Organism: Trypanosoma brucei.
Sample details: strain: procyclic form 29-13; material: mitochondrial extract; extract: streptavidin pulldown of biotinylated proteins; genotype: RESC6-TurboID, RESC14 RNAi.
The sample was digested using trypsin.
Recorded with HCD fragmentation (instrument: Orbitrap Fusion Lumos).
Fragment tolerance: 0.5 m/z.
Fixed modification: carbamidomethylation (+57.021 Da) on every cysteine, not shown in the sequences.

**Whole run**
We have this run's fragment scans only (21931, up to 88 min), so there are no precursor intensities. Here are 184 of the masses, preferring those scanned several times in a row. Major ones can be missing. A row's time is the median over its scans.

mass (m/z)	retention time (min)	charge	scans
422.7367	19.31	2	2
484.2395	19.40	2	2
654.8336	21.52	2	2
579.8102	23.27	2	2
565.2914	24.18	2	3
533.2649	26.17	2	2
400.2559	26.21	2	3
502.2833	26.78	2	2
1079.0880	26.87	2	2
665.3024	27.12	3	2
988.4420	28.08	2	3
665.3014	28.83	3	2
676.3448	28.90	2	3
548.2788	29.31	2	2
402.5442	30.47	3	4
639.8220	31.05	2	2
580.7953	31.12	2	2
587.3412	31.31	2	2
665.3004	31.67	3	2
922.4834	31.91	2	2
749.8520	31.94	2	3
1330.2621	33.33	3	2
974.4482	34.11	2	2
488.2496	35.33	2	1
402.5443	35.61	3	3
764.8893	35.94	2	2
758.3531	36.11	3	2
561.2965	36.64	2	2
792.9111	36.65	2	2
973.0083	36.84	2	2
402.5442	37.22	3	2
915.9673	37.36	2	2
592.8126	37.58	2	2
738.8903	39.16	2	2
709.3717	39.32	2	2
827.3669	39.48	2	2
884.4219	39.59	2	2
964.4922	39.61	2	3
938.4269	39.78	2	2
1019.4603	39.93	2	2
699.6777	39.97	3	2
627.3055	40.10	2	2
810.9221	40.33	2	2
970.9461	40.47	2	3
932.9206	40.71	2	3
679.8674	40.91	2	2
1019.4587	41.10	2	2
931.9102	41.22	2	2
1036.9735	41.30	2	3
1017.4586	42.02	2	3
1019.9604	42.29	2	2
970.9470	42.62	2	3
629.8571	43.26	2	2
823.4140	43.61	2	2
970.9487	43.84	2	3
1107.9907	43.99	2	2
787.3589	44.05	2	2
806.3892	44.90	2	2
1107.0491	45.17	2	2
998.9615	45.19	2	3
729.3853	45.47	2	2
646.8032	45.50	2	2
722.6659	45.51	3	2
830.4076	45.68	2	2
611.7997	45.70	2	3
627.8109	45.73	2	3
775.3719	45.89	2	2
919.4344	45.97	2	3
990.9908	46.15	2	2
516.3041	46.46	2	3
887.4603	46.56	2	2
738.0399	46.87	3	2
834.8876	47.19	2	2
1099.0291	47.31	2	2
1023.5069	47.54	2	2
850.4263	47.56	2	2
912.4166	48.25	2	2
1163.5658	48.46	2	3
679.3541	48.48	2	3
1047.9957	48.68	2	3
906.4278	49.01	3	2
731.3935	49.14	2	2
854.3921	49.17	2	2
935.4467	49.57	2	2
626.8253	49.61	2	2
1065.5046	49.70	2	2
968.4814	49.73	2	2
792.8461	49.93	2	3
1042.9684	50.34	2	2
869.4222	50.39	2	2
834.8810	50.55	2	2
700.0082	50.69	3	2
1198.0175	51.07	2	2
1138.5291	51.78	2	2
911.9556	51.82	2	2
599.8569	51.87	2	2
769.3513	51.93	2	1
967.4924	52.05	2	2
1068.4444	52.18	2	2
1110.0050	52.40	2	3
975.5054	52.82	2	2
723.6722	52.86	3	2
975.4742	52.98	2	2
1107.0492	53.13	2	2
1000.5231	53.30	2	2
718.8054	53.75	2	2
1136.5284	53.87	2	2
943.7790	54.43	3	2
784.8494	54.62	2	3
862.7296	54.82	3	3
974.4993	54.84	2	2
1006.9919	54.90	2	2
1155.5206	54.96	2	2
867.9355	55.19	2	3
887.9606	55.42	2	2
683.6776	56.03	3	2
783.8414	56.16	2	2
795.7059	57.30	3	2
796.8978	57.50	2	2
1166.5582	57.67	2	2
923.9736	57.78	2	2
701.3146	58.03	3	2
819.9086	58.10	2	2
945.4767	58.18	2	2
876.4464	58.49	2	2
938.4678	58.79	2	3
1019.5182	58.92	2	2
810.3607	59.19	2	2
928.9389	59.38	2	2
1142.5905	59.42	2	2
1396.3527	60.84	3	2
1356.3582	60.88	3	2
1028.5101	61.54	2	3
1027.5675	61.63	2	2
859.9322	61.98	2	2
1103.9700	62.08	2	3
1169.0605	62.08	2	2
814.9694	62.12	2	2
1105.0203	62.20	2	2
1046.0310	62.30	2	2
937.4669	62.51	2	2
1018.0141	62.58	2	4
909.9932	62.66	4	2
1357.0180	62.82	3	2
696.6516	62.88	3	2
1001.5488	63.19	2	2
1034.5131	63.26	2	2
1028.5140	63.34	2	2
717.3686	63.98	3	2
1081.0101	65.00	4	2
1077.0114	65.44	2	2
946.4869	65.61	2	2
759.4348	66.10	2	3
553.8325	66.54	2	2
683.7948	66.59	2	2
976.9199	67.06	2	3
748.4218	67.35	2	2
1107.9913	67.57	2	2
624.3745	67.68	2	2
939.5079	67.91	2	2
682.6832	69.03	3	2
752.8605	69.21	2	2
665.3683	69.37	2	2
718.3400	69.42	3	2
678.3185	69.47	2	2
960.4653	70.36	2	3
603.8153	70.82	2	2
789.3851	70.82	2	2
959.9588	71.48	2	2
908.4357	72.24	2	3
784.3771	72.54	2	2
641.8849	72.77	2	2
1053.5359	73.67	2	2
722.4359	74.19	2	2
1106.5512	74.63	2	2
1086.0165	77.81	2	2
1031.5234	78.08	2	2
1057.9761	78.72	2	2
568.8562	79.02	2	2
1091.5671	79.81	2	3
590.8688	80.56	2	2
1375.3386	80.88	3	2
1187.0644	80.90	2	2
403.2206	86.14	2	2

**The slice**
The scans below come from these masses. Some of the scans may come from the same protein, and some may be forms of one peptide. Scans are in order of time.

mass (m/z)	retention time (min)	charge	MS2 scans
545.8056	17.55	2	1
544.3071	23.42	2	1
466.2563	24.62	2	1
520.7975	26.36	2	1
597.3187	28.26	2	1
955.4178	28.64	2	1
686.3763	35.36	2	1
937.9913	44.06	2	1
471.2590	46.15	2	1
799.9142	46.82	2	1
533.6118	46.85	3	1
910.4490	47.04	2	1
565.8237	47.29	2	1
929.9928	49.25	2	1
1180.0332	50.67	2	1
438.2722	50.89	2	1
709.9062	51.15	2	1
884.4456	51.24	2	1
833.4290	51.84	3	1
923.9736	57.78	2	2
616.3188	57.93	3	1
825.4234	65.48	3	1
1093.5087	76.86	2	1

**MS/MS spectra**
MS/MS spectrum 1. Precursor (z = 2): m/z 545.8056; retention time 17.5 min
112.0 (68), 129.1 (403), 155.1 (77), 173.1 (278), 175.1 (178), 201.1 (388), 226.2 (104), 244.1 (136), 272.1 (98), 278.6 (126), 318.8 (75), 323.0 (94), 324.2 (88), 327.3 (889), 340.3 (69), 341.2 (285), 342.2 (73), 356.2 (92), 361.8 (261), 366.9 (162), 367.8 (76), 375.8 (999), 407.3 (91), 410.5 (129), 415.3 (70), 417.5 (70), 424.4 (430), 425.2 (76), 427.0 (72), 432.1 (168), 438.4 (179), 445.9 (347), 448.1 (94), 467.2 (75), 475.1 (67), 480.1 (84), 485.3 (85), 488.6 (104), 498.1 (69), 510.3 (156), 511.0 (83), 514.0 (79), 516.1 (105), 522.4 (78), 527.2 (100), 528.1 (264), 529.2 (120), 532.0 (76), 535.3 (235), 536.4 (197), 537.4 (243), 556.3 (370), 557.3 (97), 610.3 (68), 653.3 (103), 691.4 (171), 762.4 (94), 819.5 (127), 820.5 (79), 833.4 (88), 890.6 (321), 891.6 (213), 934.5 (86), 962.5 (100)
Best candidate: AEAQRPPPPK
Reliability: secure, 99%
From: I/6 autoantigen (Tb07.28B13.630, Q57WF9)
Assigned peaks: {"341.2": "y3", "438.4": "y4", "535.3": "y5", "691.4": "y6", "819.5": "y7", "410.5": "y7^2", "890.6": "y8", "445.9": "y8^2", "510.3": "y9^2", "201.1": "b2", "272.1": "b3", "556.3": "b5", "653.3": "b6", "327.3": "b6^2", "375.8": "b7^2", "424.4": "b8^2", "129.1": "y1-18", "226.2": "y2-18", "173.1": "a2", "244.1": "y2 or a3", "557.3": "b5 isotope", "820.5": "y7 isotope", "891.6": "y8 isotope"}

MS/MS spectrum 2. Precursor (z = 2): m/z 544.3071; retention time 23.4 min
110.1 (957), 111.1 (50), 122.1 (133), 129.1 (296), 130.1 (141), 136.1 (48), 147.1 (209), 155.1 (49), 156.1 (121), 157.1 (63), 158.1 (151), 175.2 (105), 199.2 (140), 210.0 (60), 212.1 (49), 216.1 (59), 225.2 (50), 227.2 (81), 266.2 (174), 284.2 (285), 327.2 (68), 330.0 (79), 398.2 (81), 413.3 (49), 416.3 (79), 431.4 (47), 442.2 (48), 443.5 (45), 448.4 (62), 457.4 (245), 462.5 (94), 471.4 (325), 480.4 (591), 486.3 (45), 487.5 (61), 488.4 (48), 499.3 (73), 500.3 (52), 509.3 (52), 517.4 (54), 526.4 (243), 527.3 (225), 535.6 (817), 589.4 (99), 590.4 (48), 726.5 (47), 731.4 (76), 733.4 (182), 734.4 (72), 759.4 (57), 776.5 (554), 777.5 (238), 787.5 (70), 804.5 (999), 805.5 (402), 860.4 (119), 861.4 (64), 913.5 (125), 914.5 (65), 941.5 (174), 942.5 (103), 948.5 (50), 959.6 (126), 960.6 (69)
Best candidate: RLATFSGAHK
Reliability: secure, 99%
From: GTP binding protein, putative (28H13.470, Q586V0)
Assigned peaks: {"147.1": "y1", "284.2": "y2", "499.3": "y5", "442.2": "b4", "589.4": "b5", "733.4": "b7", "804.5": "b8", "941.5": "b9", "471.4": "b9^2", "266.2": "y2-18", "457.4": "y9-18^2", "787.5": "b8-17", "776.5": "a8", "129.1": "a1 or y1-18", "913.5": "y9-18 or a9", "535.6": "precursor-18^2", "110.1": "immonium H", "590.4": "b5 isotope", "734.4": "b7 isotope", "805.5": "b8 isotope", "942.5": "b9 isotope"}

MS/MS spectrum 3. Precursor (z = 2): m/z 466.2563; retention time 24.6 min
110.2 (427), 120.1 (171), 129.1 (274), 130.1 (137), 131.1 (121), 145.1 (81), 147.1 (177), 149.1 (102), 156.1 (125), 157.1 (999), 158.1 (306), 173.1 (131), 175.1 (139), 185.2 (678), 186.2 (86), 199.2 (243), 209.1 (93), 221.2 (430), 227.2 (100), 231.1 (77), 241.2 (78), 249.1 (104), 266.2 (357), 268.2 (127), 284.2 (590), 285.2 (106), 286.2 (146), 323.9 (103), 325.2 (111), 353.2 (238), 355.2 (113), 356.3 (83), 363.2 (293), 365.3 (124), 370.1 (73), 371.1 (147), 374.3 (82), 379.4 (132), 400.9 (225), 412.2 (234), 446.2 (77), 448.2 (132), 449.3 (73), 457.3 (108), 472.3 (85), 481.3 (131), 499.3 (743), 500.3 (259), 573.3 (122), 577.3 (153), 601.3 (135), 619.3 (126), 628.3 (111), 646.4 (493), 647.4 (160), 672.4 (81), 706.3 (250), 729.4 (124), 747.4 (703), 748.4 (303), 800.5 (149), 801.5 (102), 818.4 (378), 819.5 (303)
Relative to scan 2, this peptide measures about 156.10 Da lighter. The peaks in common include scan 2's y1, y2 and y5. Shifted by that mass: scan 2's b4 to 286.2 (b3 here), b7 to 577.3 (b6 here).
Best candidate: LATFSGAHK
Reliability: secure, 99%
From: GTP binding protein, putative (28H13.470, Q586V0)
Assigned peaks: {"147.1": "y1", "284.2": "y2", "355.2": "y3", "412.2": "y4", "499.3": "y5", "646.4": "y6", "323.9": "y6^2", "747.4": "y7", "374.3": "y7^2", "818.4": "y8", "185.2": "b2", "286.2": "b3", "577.3": "b6", "129.1": "y1-18", "266.2": "y2-18", "481.3": "y5-18", "241.2": "y5-18^2", "628.3": "y6-18", "729.4": "y7-18", "800.5": "y8-18", "268.2": "b3-18", "157.1": "a2", "457.3": "precursor-18^2", "110.2": "immonium H", "120.1": "immonium F", "500.3": "y5 isotope", "647.4": "y6 isotope", "748.4": "y7 isotope"}

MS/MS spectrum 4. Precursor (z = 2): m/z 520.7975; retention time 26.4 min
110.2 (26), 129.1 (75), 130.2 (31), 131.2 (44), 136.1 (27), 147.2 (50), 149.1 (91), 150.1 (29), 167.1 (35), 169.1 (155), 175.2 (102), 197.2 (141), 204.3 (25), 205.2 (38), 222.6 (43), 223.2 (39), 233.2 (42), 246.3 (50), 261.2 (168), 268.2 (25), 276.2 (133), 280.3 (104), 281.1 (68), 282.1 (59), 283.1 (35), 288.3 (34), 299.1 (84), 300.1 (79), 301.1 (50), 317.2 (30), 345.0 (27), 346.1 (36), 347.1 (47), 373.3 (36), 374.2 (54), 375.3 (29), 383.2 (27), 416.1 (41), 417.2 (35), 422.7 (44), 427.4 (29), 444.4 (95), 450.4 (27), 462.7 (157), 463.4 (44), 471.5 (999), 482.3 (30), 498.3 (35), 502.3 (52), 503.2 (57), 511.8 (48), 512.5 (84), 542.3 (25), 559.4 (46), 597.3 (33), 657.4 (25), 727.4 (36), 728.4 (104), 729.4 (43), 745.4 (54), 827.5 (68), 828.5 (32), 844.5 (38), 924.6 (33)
Best candidate: VPVADDRLR
Reliability: secure, 99%
From: GTP binding protein, putative (28H13.470, Q586V0)
Assigned peaks: {"175.2": "y1", "288.3": "y2", "444.4": "y3", "559.4": "y4", "280.3": "y4^2", "745.4": "y6", "844.5": "y7", "471.5": "y8^2", "197.2": "b2", "482.3": "b5", "597.3": "b6", "542.3": "y4-17", "657.4": "y5-17", "727.4": "y6-18", "728.4": "y6-17", "827.5": "y7-17", "924.6": "y8-17", "169.1": "a2", "268.2": "a3", "729.4": "y6-17 isotope", "828.5": "y7-17 isotope"}

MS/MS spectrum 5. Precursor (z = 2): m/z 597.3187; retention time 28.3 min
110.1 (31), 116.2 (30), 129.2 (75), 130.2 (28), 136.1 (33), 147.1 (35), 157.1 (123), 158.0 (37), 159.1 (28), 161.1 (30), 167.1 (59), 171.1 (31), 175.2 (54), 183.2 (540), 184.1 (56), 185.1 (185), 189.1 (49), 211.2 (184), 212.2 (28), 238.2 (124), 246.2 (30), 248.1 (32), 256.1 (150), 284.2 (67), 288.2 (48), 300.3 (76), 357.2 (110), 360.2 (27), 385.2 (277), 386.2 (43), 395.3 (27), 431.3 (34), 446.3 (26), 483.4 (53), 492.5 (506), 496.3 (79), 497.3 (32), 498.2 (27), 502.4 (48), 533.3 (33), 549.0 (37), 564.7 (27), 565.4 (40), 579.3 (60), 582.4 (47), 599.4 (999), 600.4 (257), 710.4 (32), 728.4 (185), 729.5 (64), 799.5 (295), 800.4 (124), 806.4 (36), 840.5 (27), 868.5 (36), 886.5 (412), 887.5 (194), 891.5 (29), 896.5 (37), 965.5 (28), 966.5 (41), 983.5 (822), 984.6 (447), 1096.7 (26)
Best candidate: PLPSAEPAANAR
Reliability: secure, 99%
From: Uncharacterized protein (Tb04.1H19.1160, Q584C9)
Assigned peaks: {"175.2": "y1", "246.2": "y2", "360.2": "y3", "431.3": "y4", "502.4": "y5", "599.4": "y6", "300.3": "y6^2", "728.4": "y7", "799.5": "y8", "886.5": "y9", "983.5": "y10", "492.5": "y10^2", "1096.7": "y11", "211.2": "b2", "395.3": "b4", "157.1": "y1-18", "582.4": "y6-17", "710.4": "y7-18", "868.5": "y9-18", "965.5": "y10-18", "966.5": "y10-17", "183.2": "a2", "600.4": "y6 isotope", "729.5": "y7 isotope", "800.4": "y8 isotope", "887.5": "y9 isotope", "984.6": "y10 isotope"}

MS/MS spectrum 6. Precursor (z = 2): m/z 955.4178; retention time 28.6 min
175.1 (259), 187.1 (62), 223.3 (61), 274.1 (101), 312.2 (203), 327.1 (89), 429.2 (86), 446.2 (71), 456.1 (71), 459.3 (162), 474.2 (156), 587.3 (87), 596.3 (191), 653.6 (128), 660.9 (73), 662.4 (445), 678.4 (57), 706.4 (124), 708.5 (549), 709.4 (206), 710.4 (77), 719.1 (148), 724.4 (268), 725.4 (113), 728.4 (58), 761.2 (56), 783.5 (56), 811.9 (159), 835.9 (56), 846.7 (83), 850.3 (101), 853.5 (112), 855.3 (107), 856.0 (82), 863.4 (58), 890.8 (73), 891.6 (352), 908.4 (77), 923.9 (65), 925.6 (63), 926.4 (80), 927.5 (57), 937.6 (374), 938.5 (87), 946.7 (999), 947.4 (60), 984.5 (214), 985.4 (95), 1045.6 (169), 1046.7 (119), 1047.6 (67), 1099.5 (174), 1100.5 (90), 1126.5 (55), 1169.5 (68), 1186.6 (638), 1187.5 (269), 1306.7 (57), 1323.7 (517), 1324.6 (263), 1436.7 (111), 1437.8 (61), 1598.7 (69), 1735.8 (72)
Best candidate: EASGEIHSDMEQHFHR
Reliability: secure, 99%
From: GTP binding protein, putative (28H13.470, Q586V0)
Assigned peaks: {"175.1": "y1", "312.2": "y2", "459.3": "y3", "596.3": "y4", "853.5": "y6", "984.5": "y7", "1099.5": "y8", "1186.6": "y9", "1323.7": "y10", "662.4": "y10^2", "1436.7": "y11", "719.1": "y11^2", "811.9": "y13^2", "855.3": "y14^2", "890.8": "y15^2", "474.2": "b5", "587.3": "b6", "926.4": "b9", "1598.7": "b14", "1735.8": "b15", "1306.7": "y10-17", "327.1": "b4-18", "456.1": "b5-18", "908.4": "b9-18", "446.2": "a5", "706.4": "b7-18 or y5-18", "724.4": "y5 or b7", "946.7": "precursor-18^2", "927.5": "b9 isotope", "985.4": "y7 isotope", "1100.5": "y8 isotope", "1187.5": "y9 isotope", "1324.6": "y10 isotope", "1437.8": "y11 isotope"}

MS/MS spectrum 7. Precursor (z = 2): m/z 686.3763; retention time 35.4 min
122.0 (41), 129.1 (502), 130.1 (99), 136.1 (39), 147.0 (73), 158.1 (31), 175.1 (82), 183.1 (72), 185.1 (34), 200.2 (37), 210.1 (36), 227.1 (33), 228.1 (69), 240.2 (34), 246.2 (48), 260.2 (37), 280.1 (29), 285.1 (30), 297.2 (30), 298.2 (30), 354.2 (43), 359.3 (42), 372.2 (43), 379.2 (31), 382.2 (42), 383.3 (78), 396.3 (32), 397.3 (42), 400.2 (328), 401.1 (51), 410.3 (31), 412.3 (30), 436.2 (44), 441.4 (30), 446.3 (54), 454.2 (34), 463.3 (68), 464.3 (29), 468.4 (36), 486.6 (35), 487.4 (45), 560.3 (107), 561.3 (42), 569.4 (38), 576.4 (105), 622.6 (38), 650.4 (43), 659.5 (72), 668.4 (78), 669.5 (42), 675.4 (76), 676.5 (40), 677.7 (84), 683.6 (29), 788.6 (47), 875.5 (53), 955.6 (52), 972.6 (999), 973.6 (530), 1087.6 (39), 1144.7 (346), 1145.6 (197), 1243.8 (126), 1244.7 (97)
Best candidate: KVGDPSLVICQR
Reliability: secure, 99%
From: GTP binding protein, putative (28H13.470, Q586V0)
Assigned peaks: {"175.1": "y1", "463.3": "y3", "576.4": "y4", "675.4": "y5", "788.6": "y6", "875.5": "y7", "972.6": "y8", "1087.6": "y9", "1144.7": "y10", "1243.8": "y11", "622.6": "y11^2", "228.1": "b2", "400.2": "b4", "158.1": "y1-17", "446.3": "y3-17", "955.6": "y8-17", "382.2": "b4-18", "383.3": "b4-17", "200.2": "a2", "372.2": "a4", "677.7": "precursor-18^2", "401.1": "b4 isotope", "464.3": "y3 isotope", "676.5": "y5 isotope", "973.6": "y8 isotope", "1145.6": "y10 isotope", "1244.7": "y11 isotope"}

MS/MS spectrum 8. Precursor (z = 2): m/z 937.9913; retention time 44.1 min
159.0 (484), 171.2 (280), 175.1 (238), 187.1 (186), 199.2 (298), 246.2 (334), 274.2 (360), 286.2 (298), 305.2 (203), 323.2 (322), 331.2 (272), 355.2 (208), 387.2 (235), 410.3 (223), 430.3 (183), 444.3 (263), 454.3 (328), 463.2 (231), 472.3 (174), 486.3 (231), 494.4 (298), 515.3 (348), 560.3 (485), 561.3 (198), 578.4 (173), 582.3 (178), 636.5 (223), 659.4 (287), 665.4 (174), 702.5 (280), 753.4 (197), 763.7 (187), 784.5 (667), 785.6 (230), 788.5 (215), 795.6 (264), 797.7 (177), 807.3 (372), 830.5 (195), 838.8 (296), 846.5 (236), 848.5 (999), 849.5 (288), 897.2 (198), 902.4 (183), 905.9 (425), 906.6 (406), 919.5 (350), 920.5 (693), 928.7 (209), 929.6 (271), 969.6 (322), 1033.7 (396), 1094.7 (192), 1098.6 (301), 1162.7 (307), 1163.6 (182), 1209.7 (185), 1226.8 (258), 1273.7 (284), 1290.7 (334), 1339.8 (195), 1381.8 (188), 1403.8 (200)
Best candidate: VVSWLQEGKPAADM(+15.99)SLK
Reliability: secure, 99%
From: GTP binding protein, putative (28H13.470, Q586V0)
Assigned peaks: {"494.4": "y4", "848.5": "y8", "1033.7": "y10", "1162.7": "y11", "1290.7": "y12", "1403.8": "y13", "702.5": "y13^2", "795.6": "y14^2", "199.2": "b2", "286.2": "b3", "472.3": "b4", "1381.8": "b13", "454.3": "b4-18", "171.2": "a2", "444.3": "a4", "159.0": "immonium W", "849.5": "y8 isotope", "1163.6": "y11 isotope"}

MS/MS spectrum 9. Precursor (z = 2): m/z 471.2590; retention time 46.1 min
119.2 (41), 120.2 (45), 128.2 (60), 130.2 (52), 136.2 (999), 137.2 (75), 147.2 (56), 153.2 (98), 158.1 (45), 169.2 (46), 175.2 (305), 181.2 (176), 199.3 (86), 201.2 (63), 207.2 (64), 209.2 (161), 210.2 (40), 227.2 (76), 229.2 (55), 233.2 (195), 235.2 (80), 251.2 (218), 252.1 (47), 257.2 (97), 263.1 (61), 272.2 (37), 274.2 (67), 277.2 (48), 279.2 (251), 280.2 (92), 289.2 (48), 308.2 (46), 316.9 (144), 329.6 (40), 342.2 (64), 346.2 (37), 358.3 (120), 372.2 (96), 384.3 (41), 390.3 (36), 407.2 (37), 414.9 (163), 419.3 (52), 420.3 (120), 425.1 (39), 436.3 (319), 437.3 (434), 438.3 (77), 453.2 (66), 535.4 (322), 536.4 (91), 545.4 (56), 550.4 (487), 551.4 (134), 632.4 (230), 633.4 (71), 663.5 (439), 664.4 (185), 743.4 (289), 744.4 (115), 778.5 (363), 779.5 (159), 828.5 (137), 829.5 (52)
Best candidate: YDIIYVR
Reliability: secure, 99%
From: Uncharacterized protein (Tb04.1H19.1160, Q584C9)
Assigned peaks: {"175.2": "y1", "274.2": "y2", "437.3": "y3", "550.4": "y4", "663.5": "y5", "778.5": "y6", "279.2": "b2", "158.1": "y1-17", "257.2": "y2-17", "419.3": "y3-18", "420.3": "y3-17", "251.2": "a2", "438.3": "y3 isotope", "551.4": "y4 isotope", "664.4": "y5 isotope", "779.5": "y6 isotope"}

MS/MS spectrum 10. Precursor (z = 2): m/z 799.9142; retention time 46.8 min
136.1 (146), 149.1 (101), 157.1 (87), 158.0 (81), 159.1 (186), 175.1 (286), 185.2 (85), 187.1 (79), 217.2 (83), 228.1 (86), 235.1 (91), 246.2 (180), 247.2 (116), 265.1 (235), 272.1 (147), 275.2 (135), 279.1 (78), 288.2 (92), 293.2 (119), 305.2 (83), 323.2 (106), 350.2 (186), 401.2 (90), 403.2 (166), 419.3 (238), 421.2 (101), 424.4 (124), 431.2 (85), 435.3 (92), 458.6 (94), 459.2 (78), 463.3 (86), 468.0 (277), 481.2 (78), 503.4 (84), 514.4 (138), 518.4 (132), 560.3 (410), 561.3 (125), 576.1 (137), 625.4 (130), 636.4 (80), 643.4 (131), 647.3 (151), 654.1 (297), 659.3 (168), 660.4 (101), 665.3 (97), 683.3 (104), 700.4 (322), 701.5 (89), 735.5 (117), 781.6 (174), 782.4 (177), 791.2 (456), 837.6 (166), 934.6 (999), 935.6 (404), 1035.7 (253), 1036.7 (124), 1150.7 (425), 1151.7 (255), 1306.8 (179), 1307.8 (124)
Best candidate: EYGVDTPHGELLLR
Reliability: secure, 99%
From: GTP binding protein, putative (28H13.470, Q586V0)
Assigned peaks: {"175.1": "y1", "288.2": "y2", "401.2": "y3", "514.4": "y4", "643.4": "y5", "700.4": "y6", "837.6": "y7", "419.3": "y7^2", "934.6": "y8", "468.0": "y8^2", "1035.7": "y9", "518.4": "y9^2", "1150.7": "y10", "576.1": "y10^2", "1306.8": "y12", "654.1": "y12^2", "735.5": "y13^2", "293.2": "b2", "350.2": "b3", "665.3": "b6", "157.1": "y1-18", "275.2": "b2-18", "431.2": "b4-18", "647.3": "b6-18", "265.1": "a2", "421.2": "a4", "625.4": "y5-18 or y11^2", "791.2": "precursor-18^2", "136.1": "immonium Y", "701.5": "y6 isotope", "935.6": "y8 isotope", "1036.7": "y9 isotope", "1151.7": "y10 isotope", "1307.8": "y12 isotope"}

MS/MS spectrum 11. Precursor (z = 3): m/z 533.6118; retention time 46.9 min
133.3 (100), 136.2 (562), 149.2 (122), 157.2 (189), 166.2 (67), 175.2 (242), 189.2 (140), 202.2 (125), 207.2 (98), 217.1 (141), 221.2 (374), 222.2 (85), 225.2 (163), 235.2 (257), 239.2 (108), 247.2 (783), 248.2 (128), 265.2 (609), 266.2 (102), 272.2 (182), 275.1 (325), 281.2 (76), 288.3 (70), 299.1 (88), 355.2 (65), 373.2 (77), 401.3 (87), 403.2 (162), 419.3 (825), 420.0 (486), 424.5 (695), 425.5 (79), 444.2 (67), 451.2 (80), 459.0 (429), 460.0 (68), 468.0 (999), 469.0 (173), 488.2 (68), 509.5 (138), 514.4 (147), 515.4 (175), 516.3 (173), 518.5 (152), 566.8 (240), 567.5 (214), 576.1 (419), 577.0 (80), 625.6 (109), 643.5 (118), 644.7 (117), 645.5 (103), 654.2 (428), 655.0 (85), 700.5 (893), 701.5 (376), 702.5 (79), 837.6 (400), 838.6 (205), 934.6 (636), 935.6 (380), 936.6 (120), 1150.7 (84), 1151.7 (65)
Same neutral mass as scan 10, at another charge and at about the same time. Shared peaks include scan 10's y7, y7^2, y8, y8^2, y9^2, y10, y10^2 and y12^2.
Best candidate: EYGVDTPHGELLLR
Reliability: secure, 99%
From: GTP binding protein, putative (28H13.470, Q586V0)
Assigned peaks: {"175.2": "y1", "288.3": "y2", "401.3": "y3", "514.4": "y4", "643.5": "y5", "700.5": "y6", "837.6": "y7", "419.3": "y7^2", "934.6": "y8", "468.0": "y8^2", "518.5": "y9^2", "1150.7": "y10", "576.1": "y10^2", "625.6": "y11^2", "654.2": "y12^2", "157.2": "y1-18", "509.5": "y9-18^2", "566.8": "y10-18^2", "275.1": "b2-18", "265.2": "a2", "136.2": "immonium Y", "701.5": "y6 isotope", "838.6": "y7 isotope", "935.6": "y8 isotope", "1151.7": "y10 isotope"}

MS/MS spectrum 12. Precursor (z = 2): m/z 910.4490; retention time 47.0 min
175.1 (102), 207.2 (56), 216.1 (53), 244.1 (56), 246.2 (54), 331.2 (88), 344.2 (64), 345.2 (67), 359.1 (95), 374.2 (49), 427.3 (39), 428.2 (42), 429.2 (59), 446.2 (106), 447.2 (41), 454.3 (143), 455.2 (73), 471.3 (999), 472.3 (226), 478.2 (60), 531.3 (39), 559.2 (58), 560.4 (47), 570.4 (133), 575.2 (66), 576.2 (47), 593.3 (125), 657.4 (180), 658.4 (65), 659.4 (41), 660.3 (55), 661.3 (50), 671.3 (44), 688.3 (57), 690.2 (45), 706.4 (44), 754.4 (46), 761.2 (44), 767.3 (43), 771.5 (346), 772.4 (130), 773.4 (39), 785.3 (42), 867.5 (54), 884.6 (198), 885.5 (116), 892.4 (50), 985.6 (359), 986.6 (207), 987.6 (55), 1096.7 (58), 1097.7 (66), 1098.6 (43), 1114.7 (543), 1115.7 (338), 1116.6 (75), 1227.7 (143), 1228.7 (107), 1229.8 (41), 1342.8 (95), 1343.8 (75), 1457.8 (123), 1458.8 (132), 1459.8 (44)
Best candidate: FSQDDIETLNSVPQAR
Reliability: secure, 99%
From: Uncharacterized protein (Tb04.1H19.1160, Q584C9)
Assigned peaks: {"175.1": "y1", "246.2": "y2", "374.2": "y3", "471.3": "y4", "570.4": "y5", "657.4": "y6", "771.5": "y7", "884.6": "y8", "985.6": "y9", "1114.7": "y10", "1227.7": "y11", "1342.8": "y12", "1457.8": "y13", "478.2": "b4", "593.3": "b5", "706.4": "b6", "454.3": "y4-17", "754.4": "y7-17", "867.5": "y8-17", "1096.7": "y10-18", "1097.7": "y10-17", "345.2": "b3-18", "575.2": "b5-18", "688.3": "b6-18", "207.2": "a2", "472.3": "y4 isotope", "658.4": "y6 isotope", "772.4": "y7 isotope", "885.5": "y8 isotope", "986.6": "y9 isotope", "1098.6": "y10-17 isotope", "1115.7": "y10 isotope", "1228.7": "y11 isotope", "1343.8": "y12 isotope", "1458.8": "y13 isotope"}

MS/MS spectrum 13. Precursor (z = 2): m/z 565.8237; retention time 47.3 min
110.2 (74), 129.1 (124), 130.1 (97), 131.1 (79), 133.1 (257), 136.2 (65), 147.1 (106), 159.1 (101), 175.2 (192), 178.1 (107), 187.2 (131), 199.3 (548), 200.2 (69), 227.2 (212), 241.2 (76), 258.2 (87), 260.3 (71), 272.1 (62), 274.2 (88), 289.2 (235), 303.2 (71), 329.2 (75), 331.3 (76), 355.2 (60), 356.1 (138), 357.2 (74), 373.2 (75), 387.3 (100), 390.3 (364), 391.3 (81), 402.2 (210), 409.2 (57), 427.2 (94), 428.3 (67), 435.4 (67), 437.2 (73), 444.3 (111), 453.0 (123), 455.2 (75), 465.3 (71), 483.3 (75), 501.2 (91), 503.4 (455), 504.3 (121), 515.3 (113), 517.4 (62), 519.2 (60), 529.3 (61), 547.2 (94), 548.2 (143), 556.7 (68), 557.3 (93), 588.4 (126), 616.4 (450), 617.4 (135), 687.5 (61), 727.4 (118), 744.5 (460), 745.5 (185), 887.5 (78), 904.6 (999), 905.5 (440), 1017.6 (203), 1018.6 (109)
Best candidate: ILCQLLSQR
Reliability: secure, 99%
From: Uncharacterized protein (Tb04.1H19.1160, Q584C9)
Assigned peaks: {"175.2": "y1", "303.2": "y2", "390.3": "y3", "503.4": "y4", "616.4": "y5", "744.5": "y6", "904.6": "y7", "453.0": "y7^2", "1017.6": "y8", "227.2": "b2", "387.3": "b3", "515.3": "b4", "373.2": "y3-17", "727.4": "y6-17", "887.5": "y7-17", "199.3": "a2", "391.3": "y3 isotope", "504.3": "y4 isotope", "617.4": "y5 isotope", "745.5": "y6 isotope", "905.5": "y7 isotope", "1018.6": "y8 isotope"}

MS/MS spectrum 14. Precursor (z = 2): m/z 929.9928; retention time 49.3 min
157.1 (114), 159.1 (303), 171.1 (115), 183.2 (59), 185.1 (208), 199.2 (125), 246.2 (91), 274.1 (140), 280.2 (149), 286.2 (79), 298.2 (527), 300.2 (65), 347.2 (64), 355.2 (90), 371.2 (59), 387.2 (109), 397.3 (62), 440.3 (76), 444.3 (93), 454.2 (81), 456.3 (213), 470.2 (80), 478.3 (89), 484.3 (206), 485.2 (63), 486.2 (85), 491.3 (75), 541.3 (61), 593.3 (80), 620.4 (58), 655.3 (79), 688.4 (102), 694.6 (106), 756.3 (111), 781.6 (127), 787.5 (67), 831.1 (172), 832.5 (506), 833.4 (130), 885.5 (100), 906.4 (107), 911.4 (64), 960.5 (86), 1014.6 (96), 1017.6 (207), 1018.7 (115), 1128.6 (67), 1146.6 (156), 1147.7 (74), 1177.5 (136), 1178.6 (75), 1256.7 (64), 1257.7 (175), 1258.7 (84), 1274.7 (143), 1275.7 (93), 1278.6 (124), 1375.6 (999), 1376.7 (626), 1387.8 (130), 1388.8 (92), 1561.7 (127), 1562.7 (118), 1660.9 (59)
Against scan 8, this peptide measures about 16.00 Da lighter. Shared peaks include that scan's b2 and b3. Shifted by that mass: that scan's y4 to 478.3, y8 to 832.5, y10 to 1017.6, y11 to 1146.6, y12 to 1274.7.
Best candidate: VVSWLQEGKPAADMSLK
Reliability: secure, 99%
From: GTP binding protein, putative (28H13.470, Q586V0)
Assigned peaks: {"347.2": "y3", "478.3": "y4", "593.3": "y5", "832.5": "y8", "960.5": "y9", "1017.6": "y10", "1146.6": "y11", "1274.7": "y12", "1387.8": "y13", "694.6": "y13^2", "787.5": "y14^2", "1660.9": "y15", "831.1": "y15^2", "199.2": "b2", "286.2": "b3", "1128.6": "y11-18", "1256.7": "y12-18", "1257.7": "y12-17", "454.2": "b4-18", "171.1": "a2", "444.3": "a4", "159.1": "immonium W", "833.4": "y8 isotope", "1018.7": "y10 isotope", "1147.7": "y11 isotope", "1258.7": "y12-17 isotope", "1275.7": "y12 isotope", "1388.8": "y13 isotope"}

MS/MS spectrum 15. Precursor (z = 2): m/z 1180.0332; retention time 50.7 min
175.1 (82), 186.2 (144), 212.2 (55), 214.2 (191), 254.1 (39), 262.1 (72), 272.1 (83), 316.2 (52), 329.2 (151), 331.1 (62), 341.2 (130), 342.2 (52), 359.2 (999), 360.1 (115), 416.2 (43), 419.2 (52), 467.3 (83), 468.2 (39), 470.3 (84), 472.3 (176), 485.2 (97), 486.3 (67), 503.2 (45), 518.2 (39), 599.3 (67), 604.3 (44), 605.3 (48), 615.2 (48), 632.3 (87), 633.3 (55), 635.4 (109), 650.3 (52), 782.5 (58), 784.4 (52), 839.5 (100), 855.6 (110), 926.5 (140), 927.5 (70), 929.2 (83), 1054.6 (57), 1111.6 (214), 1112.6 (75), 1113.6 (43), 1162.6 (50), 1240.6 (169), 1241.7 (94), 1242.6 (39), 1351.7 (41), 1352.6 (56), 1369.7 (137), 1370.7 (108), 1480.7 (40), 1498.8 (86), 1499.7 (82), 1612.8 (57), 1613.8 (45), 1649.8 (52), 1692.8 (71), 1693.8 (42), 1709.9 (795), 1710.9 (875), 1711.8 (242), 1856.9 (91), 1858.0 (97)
Best candidate: NVDSSFPNEEEGQSGFYIPSR
Reliability: secure, 99%
From: Uncharacterized protein (Tb04.1H19.1160, Q584C9)
Assigned peaks: {"175.1": "y1", "262.1": "y2", "359.2": "y3", "472.3": "y4", "635.4": "y5", "782.5": "y6", "839.5": "y7", "926.5": "y8", "1054.6": "y9", "1111.6": "y10", "1240.6": "y11", "1369.7": "y12", "1498.8": "y13", "1612.8": "y14", "1709.9": "y15", "855.6": "y15^2", "1856.9": "y16", "929.2": "y16^2", "214.2": "b2", "329.2": "b3", "416.2": "b4", "503.2": "b5", "650.3": "b6", "341.2": "y3-18", "1351.7": "y12-18", "1352.6": "y12-17", "1480.7": "y13-18", "1692.8": "y15-17", "485.2": "b5-18", "632.3": "b6-18", "186.2": "a2", "360.1": "y3 isotope", "927.5": "y8 isotope", "1112.6": "y10 isotope", "1241.7": "y11 isotope", "1370.7": "y12 isotope", "1499.7": "y13 isotope", "1613.8": "y14 isotope", "1693.8": "y15-17 isotope", "1710.9": "y15 isotope", "1858.0": "y16 isotope"}

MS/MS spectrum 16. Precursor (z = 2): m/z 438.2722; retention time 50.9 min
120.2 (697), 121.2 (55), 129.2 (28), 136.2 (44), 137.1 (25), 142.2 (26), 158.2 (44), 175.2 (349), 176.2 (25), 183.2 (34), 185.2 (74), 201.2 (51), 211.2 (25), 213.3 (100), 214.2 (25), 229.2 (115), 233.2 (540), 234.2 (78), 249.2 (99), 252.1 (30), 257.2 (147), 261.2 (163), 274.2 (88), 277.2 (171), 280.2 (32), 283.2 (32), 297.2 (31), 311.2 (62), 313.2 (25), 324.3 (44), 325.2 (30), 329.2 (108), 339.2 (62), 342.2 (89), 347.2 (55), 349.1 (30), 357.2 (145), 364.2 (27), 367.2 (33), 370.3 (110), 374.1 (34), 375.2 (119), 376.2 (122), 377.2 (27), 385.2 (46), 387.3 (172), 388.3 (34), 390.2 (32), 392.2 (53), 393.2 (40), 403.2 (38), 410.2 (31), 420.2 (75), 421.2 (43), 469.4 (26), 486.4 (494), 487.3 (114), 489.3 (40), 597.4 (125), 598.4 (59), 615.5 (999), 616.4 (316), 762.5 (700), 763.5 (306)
Best candidate: IFEVLVR
Reliability: secure, 99%
From: Uncharacterized protein (Tb04.1H19.1160, Q584C9)
Assigned peaks: {"175.2": "y1", "274.2": "y2", "387.3": "y3", "486.4": "y4", "615.5": "y5", "762.5": "y6", "261.2": "b2", "390.2": "b3", "489.3": "b4", "158.2": "y1-17", "257.2": "y2-17", "370.3": "y3-17", "469.4": "y4-17", "597.4": "y5-18", "233.2": "a2", "120.2": "immonium F", "388.3": "y3 isotope", "487.3": "y4 isotope", "616.4": "y5 isotope", "763.5": "y6 isotope"}

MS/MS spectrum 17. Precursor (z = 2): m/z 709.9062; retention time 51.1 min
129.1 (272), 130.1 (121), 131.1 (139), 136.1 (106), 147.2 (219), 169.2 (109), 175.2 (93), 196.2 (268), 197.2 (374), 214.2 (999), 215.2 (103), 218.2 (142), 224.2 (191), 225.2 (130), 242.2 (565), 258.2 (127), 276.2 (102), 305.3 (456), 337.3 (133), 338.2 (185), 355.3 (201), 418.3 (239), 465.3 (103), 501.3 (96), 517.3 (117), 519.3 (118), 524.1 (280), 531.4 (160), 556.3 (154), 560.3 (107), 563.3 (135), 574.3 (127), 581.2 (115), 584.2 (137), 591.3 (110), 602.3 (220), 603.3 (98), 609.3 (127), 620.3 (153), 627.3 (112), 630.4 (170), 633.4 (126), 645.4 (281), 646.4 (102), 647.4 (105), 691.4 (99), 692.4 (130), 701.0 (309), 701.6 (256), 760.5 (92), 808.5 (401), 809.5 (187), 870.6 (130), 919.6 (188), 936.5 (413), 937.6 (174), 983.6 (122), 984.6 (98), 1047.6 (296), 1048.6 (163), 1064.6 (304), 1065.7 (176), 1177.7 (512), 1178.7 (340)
Best candidate: QILQQYNLLSAK
Reliability: secure, 99%
From: GTP binding protein, putative (28H13.470, Q586V0)
Assigned peaks: {"147.2": "y1", "218.2": "y2", "305.3": "y3", "418.3": "y4", "531.4": "y5", "645.4": "y6", "808.5": "y7", "936.5": "y8", "1064.6": "y9", "1177.7": "y10", "242.2": "b2", "355.3": "b3", "129.1": "y1-18", "919.6": "y8-17", "1047.6": "y9-17", "224.2": "b2-18", "337.3": "b3-18", "338.2": "b3-17", "465.3": "b4-18", "870.6": "b7-18", "983.6": "b8-18", "214.2": "a2", "701.0": "precursor-18^2", "136.1": "immonium Y", "646.4": "y6 isotope", "809.5": "y7 isotope", "937.6": "y8 isotope", "1048.6": "y9-17 isotope", "1065.7": "y9 isotope", "1178.7": "y10 isotope"}

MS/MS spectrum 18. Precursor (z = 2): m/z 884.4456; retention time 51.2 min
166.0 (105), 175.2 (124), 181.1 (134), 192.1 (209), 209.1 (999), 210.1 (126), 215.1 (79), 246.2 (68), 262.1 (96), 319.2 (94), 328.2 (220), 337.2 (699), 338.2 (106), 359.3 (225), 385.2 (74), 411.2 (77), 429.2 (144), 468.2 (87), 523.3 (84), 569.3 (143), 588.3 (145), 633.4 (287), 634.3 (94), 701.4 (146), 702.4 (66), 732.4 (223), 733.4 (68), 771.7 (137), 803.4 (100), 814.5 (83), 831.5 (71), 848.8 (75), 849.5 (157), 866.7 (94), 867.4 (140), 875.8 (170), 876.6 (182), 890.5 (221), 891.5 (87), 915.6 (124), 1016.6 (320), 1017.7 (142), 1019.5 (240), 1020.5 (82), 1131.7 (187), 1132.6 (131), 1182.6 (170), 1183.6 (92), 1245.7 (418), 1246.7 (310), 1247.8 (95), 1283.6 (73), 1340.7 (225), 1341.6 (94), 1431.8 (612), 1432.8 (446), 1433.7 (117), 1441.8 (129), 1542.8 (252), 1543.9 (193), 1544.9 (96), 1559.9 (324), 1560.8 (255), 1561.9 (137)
Best candidate: AHQWNDTTLLNDIAR
Reliability: secure, 99%
From: Uncharacterized protein (Tb04.1H19.1160, Q584C9)
Assigned peaks: {"175.2": "y1", "246.2": "y2", "359.3": "y3", "588.3": "y5", "701.4": "y6", "814.5": "y7", "915.6": "y8", "1016.6": "y9", "1131.7": "y10", "1245.7": "y11", "1431.8": "y12", "1559.9": "y13", "848.8": "y14^2", "209.1": "b2", "337.2": "b3", "523.3": "b4", "1542.8": "y13-17", "319.2": "b3-18", "181.1": "a2", "702.4": "y6 isotope", "1017.7": "y9 isotope", "1132.6": "y10 isotope", "1246.7": "y11 isotope", "1432.8": "y12 isotope", "1543.9": "y13-17 isotope", "1560.8": "y13 isotope"}

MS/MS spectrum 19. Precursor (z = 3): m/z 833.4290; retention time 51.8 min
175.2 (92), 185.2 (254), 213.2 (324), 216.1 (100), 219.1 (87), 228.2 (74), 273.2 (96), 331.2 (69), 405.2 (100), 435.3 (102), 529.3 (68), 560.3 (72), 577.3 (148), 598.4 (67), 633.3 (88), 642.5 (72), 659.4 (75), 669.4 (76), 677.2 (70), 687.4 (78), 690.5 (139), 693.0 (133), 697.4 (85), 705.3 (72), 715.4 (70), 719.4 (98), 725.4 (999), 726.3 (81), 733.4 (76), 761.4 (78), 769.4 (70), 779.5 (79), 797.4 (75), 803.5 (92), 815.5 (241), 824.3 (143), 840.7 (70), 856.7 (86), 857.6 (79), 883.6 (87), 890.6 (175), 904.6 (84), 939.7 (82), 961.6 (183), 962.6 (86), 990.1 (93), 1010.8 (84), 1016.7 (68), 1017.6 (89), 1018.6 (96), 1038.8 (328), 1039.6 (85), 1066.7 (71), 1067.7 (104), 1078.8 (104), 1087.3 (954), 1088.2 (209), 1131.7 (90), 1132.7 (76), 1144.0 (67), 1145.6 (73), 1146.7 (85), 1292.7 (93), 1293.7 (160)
Best candidate: VLLPPTLDDDENSKASLIGDTER
Reliability: secure, 99%
From: Uncharacterized protein (Tb04.1H19.1160, Q584C9)
Assigned peaks: {"175.2": "y1", "405.2": "y3", "577.3": "y5", "690.5": "y6", "803.5": "y7", "890.6": "y8", "961.6": "y9", "939.7": "y17^2", "1038.8": "y19^2", "693.0": "y19^3", "1087.3": "y20^2", "725.4": "y20^3", "213.2": "b2", "769.4": "b14^2", "560.3": "y5-17", "185.2": "a2", "990.1": "y18^2 or b19^2", "962.6": "y9 isotope"}

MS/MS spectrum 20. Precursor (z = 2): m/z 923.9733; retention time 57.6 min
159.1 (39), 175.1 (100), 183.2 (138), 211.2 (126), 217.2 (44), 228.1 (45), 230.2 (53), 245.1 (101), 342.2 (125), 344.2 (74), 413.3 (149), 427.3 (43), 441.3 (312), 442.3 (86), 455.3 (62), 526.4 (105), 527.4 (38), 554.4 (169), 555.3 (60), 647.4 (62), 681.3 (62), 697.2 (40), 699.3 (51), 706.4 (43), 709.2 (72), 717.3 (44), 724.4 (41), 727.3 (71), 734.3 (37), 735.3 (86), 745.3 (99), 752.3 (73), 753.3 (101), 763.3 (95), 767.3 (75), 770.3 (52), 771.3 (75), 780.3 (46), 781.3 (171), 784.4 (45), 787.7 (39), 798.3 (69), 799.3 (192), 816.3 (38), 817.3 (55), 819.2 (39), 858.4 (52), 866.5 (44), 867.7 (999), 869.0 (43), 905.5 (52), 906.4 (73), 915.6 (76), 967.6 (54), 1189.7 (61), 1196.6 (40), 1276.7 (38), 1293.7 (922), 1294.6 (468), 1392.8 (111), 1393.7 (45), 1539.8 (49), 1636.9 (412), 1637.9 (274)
Best candidate: IPPFVPTQTVFNSEDR
Reliability: secure, 99%
From: Uncharacterized protein (Tb04.1H19.1160, Q584C9)
Assigned peaks: {"175.1": "y1", "767.3": "y6", "866.5": "y7", "967.6": "y8", "1196.6": "y10", "1293.7": "y11", "647.4": "y11^2", "1392.8": "y12", "770.3": "y13^2", "1636.9": "y14", "867.7": "y15^2", "211.2": "b2", "455.3": "b4", "554.4": "b5", "1276.7": "y11-17", "858.4": "y15-18^2", "734.3": "b7-18", "183.2": "a2", "427.3": "a4", "526.4": "a5", "724.4": "a7", "555.3": "b5 isotope", "1294.6": "y11 isotope", "1393.7": "y12 isotope", "1637.9": "y14 isotope"}

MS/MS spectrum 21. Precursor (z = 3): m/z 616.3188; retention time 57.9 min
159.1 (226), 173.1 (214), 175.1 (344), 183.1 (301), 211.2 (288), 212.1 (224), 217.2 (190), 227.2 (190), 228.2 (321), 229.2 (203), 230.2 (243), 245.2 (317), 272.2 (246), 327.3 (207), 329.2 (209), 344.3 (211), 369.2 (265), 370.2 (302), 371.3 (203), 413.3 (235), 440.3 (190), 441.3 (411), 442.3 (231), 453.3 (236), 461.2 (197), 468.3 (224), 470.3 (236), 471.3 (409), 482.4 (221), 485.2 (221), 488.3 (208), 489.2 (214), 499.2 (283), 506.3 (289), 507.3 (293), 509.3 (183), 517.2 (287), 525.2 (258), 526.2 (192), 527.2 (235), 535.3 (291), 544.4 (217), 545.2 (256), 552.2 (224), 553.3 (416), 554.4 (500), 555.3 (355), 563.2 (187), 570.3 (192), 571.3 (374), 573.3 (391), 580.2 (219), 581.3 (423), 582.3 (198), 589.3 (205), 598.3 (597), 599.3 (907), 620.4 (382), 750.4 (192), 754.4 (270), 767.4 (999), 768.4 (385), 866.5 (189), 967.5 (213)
Same neutral mass as scan 20, in a different charge state and at about the same time. Recurring here: that scan's b2, b5, y1, y6, y7 and y8.
Best candidate: IPPFVPTQTVFNSEDR
Reliability: secure, 99%
From: Uncharacterized protein (Tb04.1H19.1160, Q584C9)
Assigned peaks: {"175.1": "y1", "506.3": "y4", "620.4": "y5", "767.4": "y6", "866.5": "y7", "967.5": "y8", "599.3": "y10^2", "211.2": "b2", "554.4": "b5", "272.2": "y2-18", "488.3": "y4-18", "489.2": "y4-17", "482.4": "b9-18^2", "183.1": "a2", "768.4": "y6 isotope"}

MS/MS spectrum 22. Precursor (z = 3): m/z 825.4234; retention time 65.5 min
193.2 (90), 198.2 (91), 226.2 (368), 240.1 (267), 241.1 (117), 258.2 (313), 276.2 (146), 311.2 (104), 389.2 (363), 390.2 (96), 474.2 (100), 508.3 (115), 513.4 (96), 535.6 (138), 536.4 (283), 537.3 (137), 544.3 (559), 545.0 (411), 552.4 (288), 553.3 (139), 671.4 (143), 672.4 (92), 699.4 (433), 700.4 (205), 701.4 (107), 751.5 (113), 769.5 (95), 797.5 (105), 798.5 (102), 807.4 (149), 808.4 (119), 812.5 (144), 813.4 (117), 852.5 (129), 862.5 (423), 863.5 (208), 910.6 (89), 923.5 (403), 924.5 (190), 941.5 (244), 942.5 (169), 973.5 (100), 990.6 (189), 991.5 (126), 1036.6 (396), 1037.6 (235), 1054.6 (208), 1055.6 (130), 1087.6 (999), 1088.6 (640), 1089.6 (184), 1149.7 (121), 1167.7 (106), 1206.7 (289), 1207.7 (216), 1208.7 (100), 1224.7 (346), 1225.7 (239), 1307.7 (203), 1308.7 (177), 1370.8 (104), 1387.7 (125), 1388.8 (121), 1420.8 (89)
Best candidate: EQFGGLHTALLGYPQYFYIEK
Reliability: secure, 99%
From: Uncharacterized protein (Tb04.1H19.1160, Q584C9)
Assigned peaks: {"276.2": "y2", "389.2": "y3", "552.4": "y4", "699.4": "y5", "862.5": "y6", "990.6": "y7", "1087.6": "y8", "544.3": "y8^2", "1307.7": "y10", "1420.8": "y11", "258.2": "b2", "769.5": "b7", "941.5": "b9", "1054.6": "b10", "1167.7": "b11", "1224.7": "b12", "1387.7": "b13", "973.5": "y7-17", "240.1": "b2-18", "751.5": "b7-18", "852.5": "b8-18", "923.5": "b9-18", "1036.6": "b10-18", "1149.7": "b11-18", "1206.7": "b12-18", "1370.8": "b13-17", "390.2": "y3 isotope", "553.3": "y4 isotope", "700.4": "y5 isotope", "863.5": "y6 isotope", "942.5": "b9 isotope", "991.5": "y7 isotope", "1037.6": "b10-18 isotope", "1055.6": "b10 isotope", "1088.6": "y8 isotope", "1207.7": "b12-18 isotope", "1225.7": "b12 isotope", "1308.7": "y10 isotope", "1388.8": "b13 isotope"}

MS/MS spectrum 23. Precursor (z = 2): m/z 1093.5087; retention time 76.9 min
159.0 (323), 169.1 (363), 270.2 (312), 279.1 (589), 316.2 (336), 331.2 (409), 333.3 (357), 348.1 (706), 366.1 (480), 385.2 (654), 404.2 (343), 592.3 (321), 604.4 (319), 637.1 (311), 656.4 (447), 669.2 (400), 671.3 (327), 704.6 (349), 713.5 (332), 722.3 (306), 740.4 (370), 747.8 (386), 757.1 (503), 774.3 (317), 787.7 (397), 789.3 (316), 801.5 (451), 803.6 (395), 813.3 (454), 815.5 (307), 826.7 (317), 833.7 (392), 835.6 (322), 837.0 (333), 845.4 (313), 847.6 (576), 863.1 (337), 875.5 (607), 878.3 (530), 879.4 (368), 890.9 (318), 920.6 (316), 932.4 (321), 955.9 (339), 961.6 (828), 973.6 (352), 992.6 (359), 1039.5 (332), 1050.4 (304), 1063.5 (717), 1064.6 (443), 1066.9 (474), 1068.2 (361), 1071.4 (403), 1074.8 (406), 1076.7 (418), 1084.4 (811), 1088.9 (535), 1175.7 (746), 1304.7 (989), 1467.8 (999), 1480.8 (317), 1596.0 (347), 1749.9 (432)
Best candidate: no peptide assigned

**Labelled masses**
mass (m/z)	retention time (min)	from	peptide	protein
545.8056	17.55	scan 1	AEAQRPPPPK	Tb07.28B13.630
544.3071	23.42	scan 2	RLATFSGAHK	28H13.470
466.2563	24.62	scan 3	LATFSGAHK	28H13.470
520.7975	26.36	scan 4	VPVADDRLR	28H13.470
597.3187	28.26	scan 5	PLPSAEPAANAR	Uncharacterized protein (Q584C9)
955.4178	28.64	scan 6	EASGEIHSDMEQHFHR	28H13.470
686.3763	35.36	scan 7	KVGDPSLVICQR	28H13.470
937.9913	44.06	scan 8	VVSWLQEGKPAADM(+15.99)SLK	28H13.470
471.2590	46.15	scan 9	YDIIYVR	Uncharacterized protein (Q584C9)
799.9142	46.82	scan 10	EYGVDTPHGELLLR	28H13.470
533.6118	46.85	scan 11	EYGVDTPHGELLLR	28H13.470
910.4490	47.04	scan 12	FSQDDIETLNSVPQAR	Uncharacterized protein (Q584C9)
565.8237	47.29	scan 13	ILCQLLSQR	Uncharacterized protein (Q584C9)
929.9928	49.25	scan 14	VVSWLQEGKPAADMSLK	28H13.470
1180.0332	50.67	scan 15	NVDSSFPNEEEGQSGFYIPSR	Uncharacterized protein (Q584C9)
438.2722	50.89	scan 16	IFEVLVR	Uncharacterized protein (Q584C9)
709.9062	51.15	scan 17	QILQQYNLLSAK	28H13.470
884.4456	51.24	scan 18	AHQWNDTTLLNDIAR	Uncharacterized protein (Q584C9)
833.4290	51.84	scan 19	VLLPPTLDDDENSKASLIGDTER	Uncharacterized protein (Q584C9)
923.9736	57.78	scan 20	IPPFVPTQTVFNSEDR	Uncharacterized protein (Q584C9)
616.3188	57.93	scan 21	IPPFVPTQTVFNSEDR	Uncharacterized protein (Q584C9)
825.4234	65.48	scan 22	EQFGGLHTALLGYPQYFYIEK	Uncharacterized protein (Q584C9)
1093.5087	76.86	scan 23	unknown	-

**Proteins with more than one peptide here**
- Scans 2, 3, 4, 6, 7, 8, 10, 11, 14 and 17: 8 peptides of GTP binding protein, putative (28H13.470, Q586V0). These scans cover residues 53-71, 159-187, 193-204, 262-275 and 307-322 of its 367 residues.
- Scans 5, 9, 12, 13, 15, 16, 18, 19, 20, 21 and 22: 10 peptides of Uncharacterized protein (Tb04.1H19.1160, Q584C9). These scans cover residues 59-82, 381-392, 402-408, 441-456, 641-668, 785-823 and 967-987 of its 1006 residues.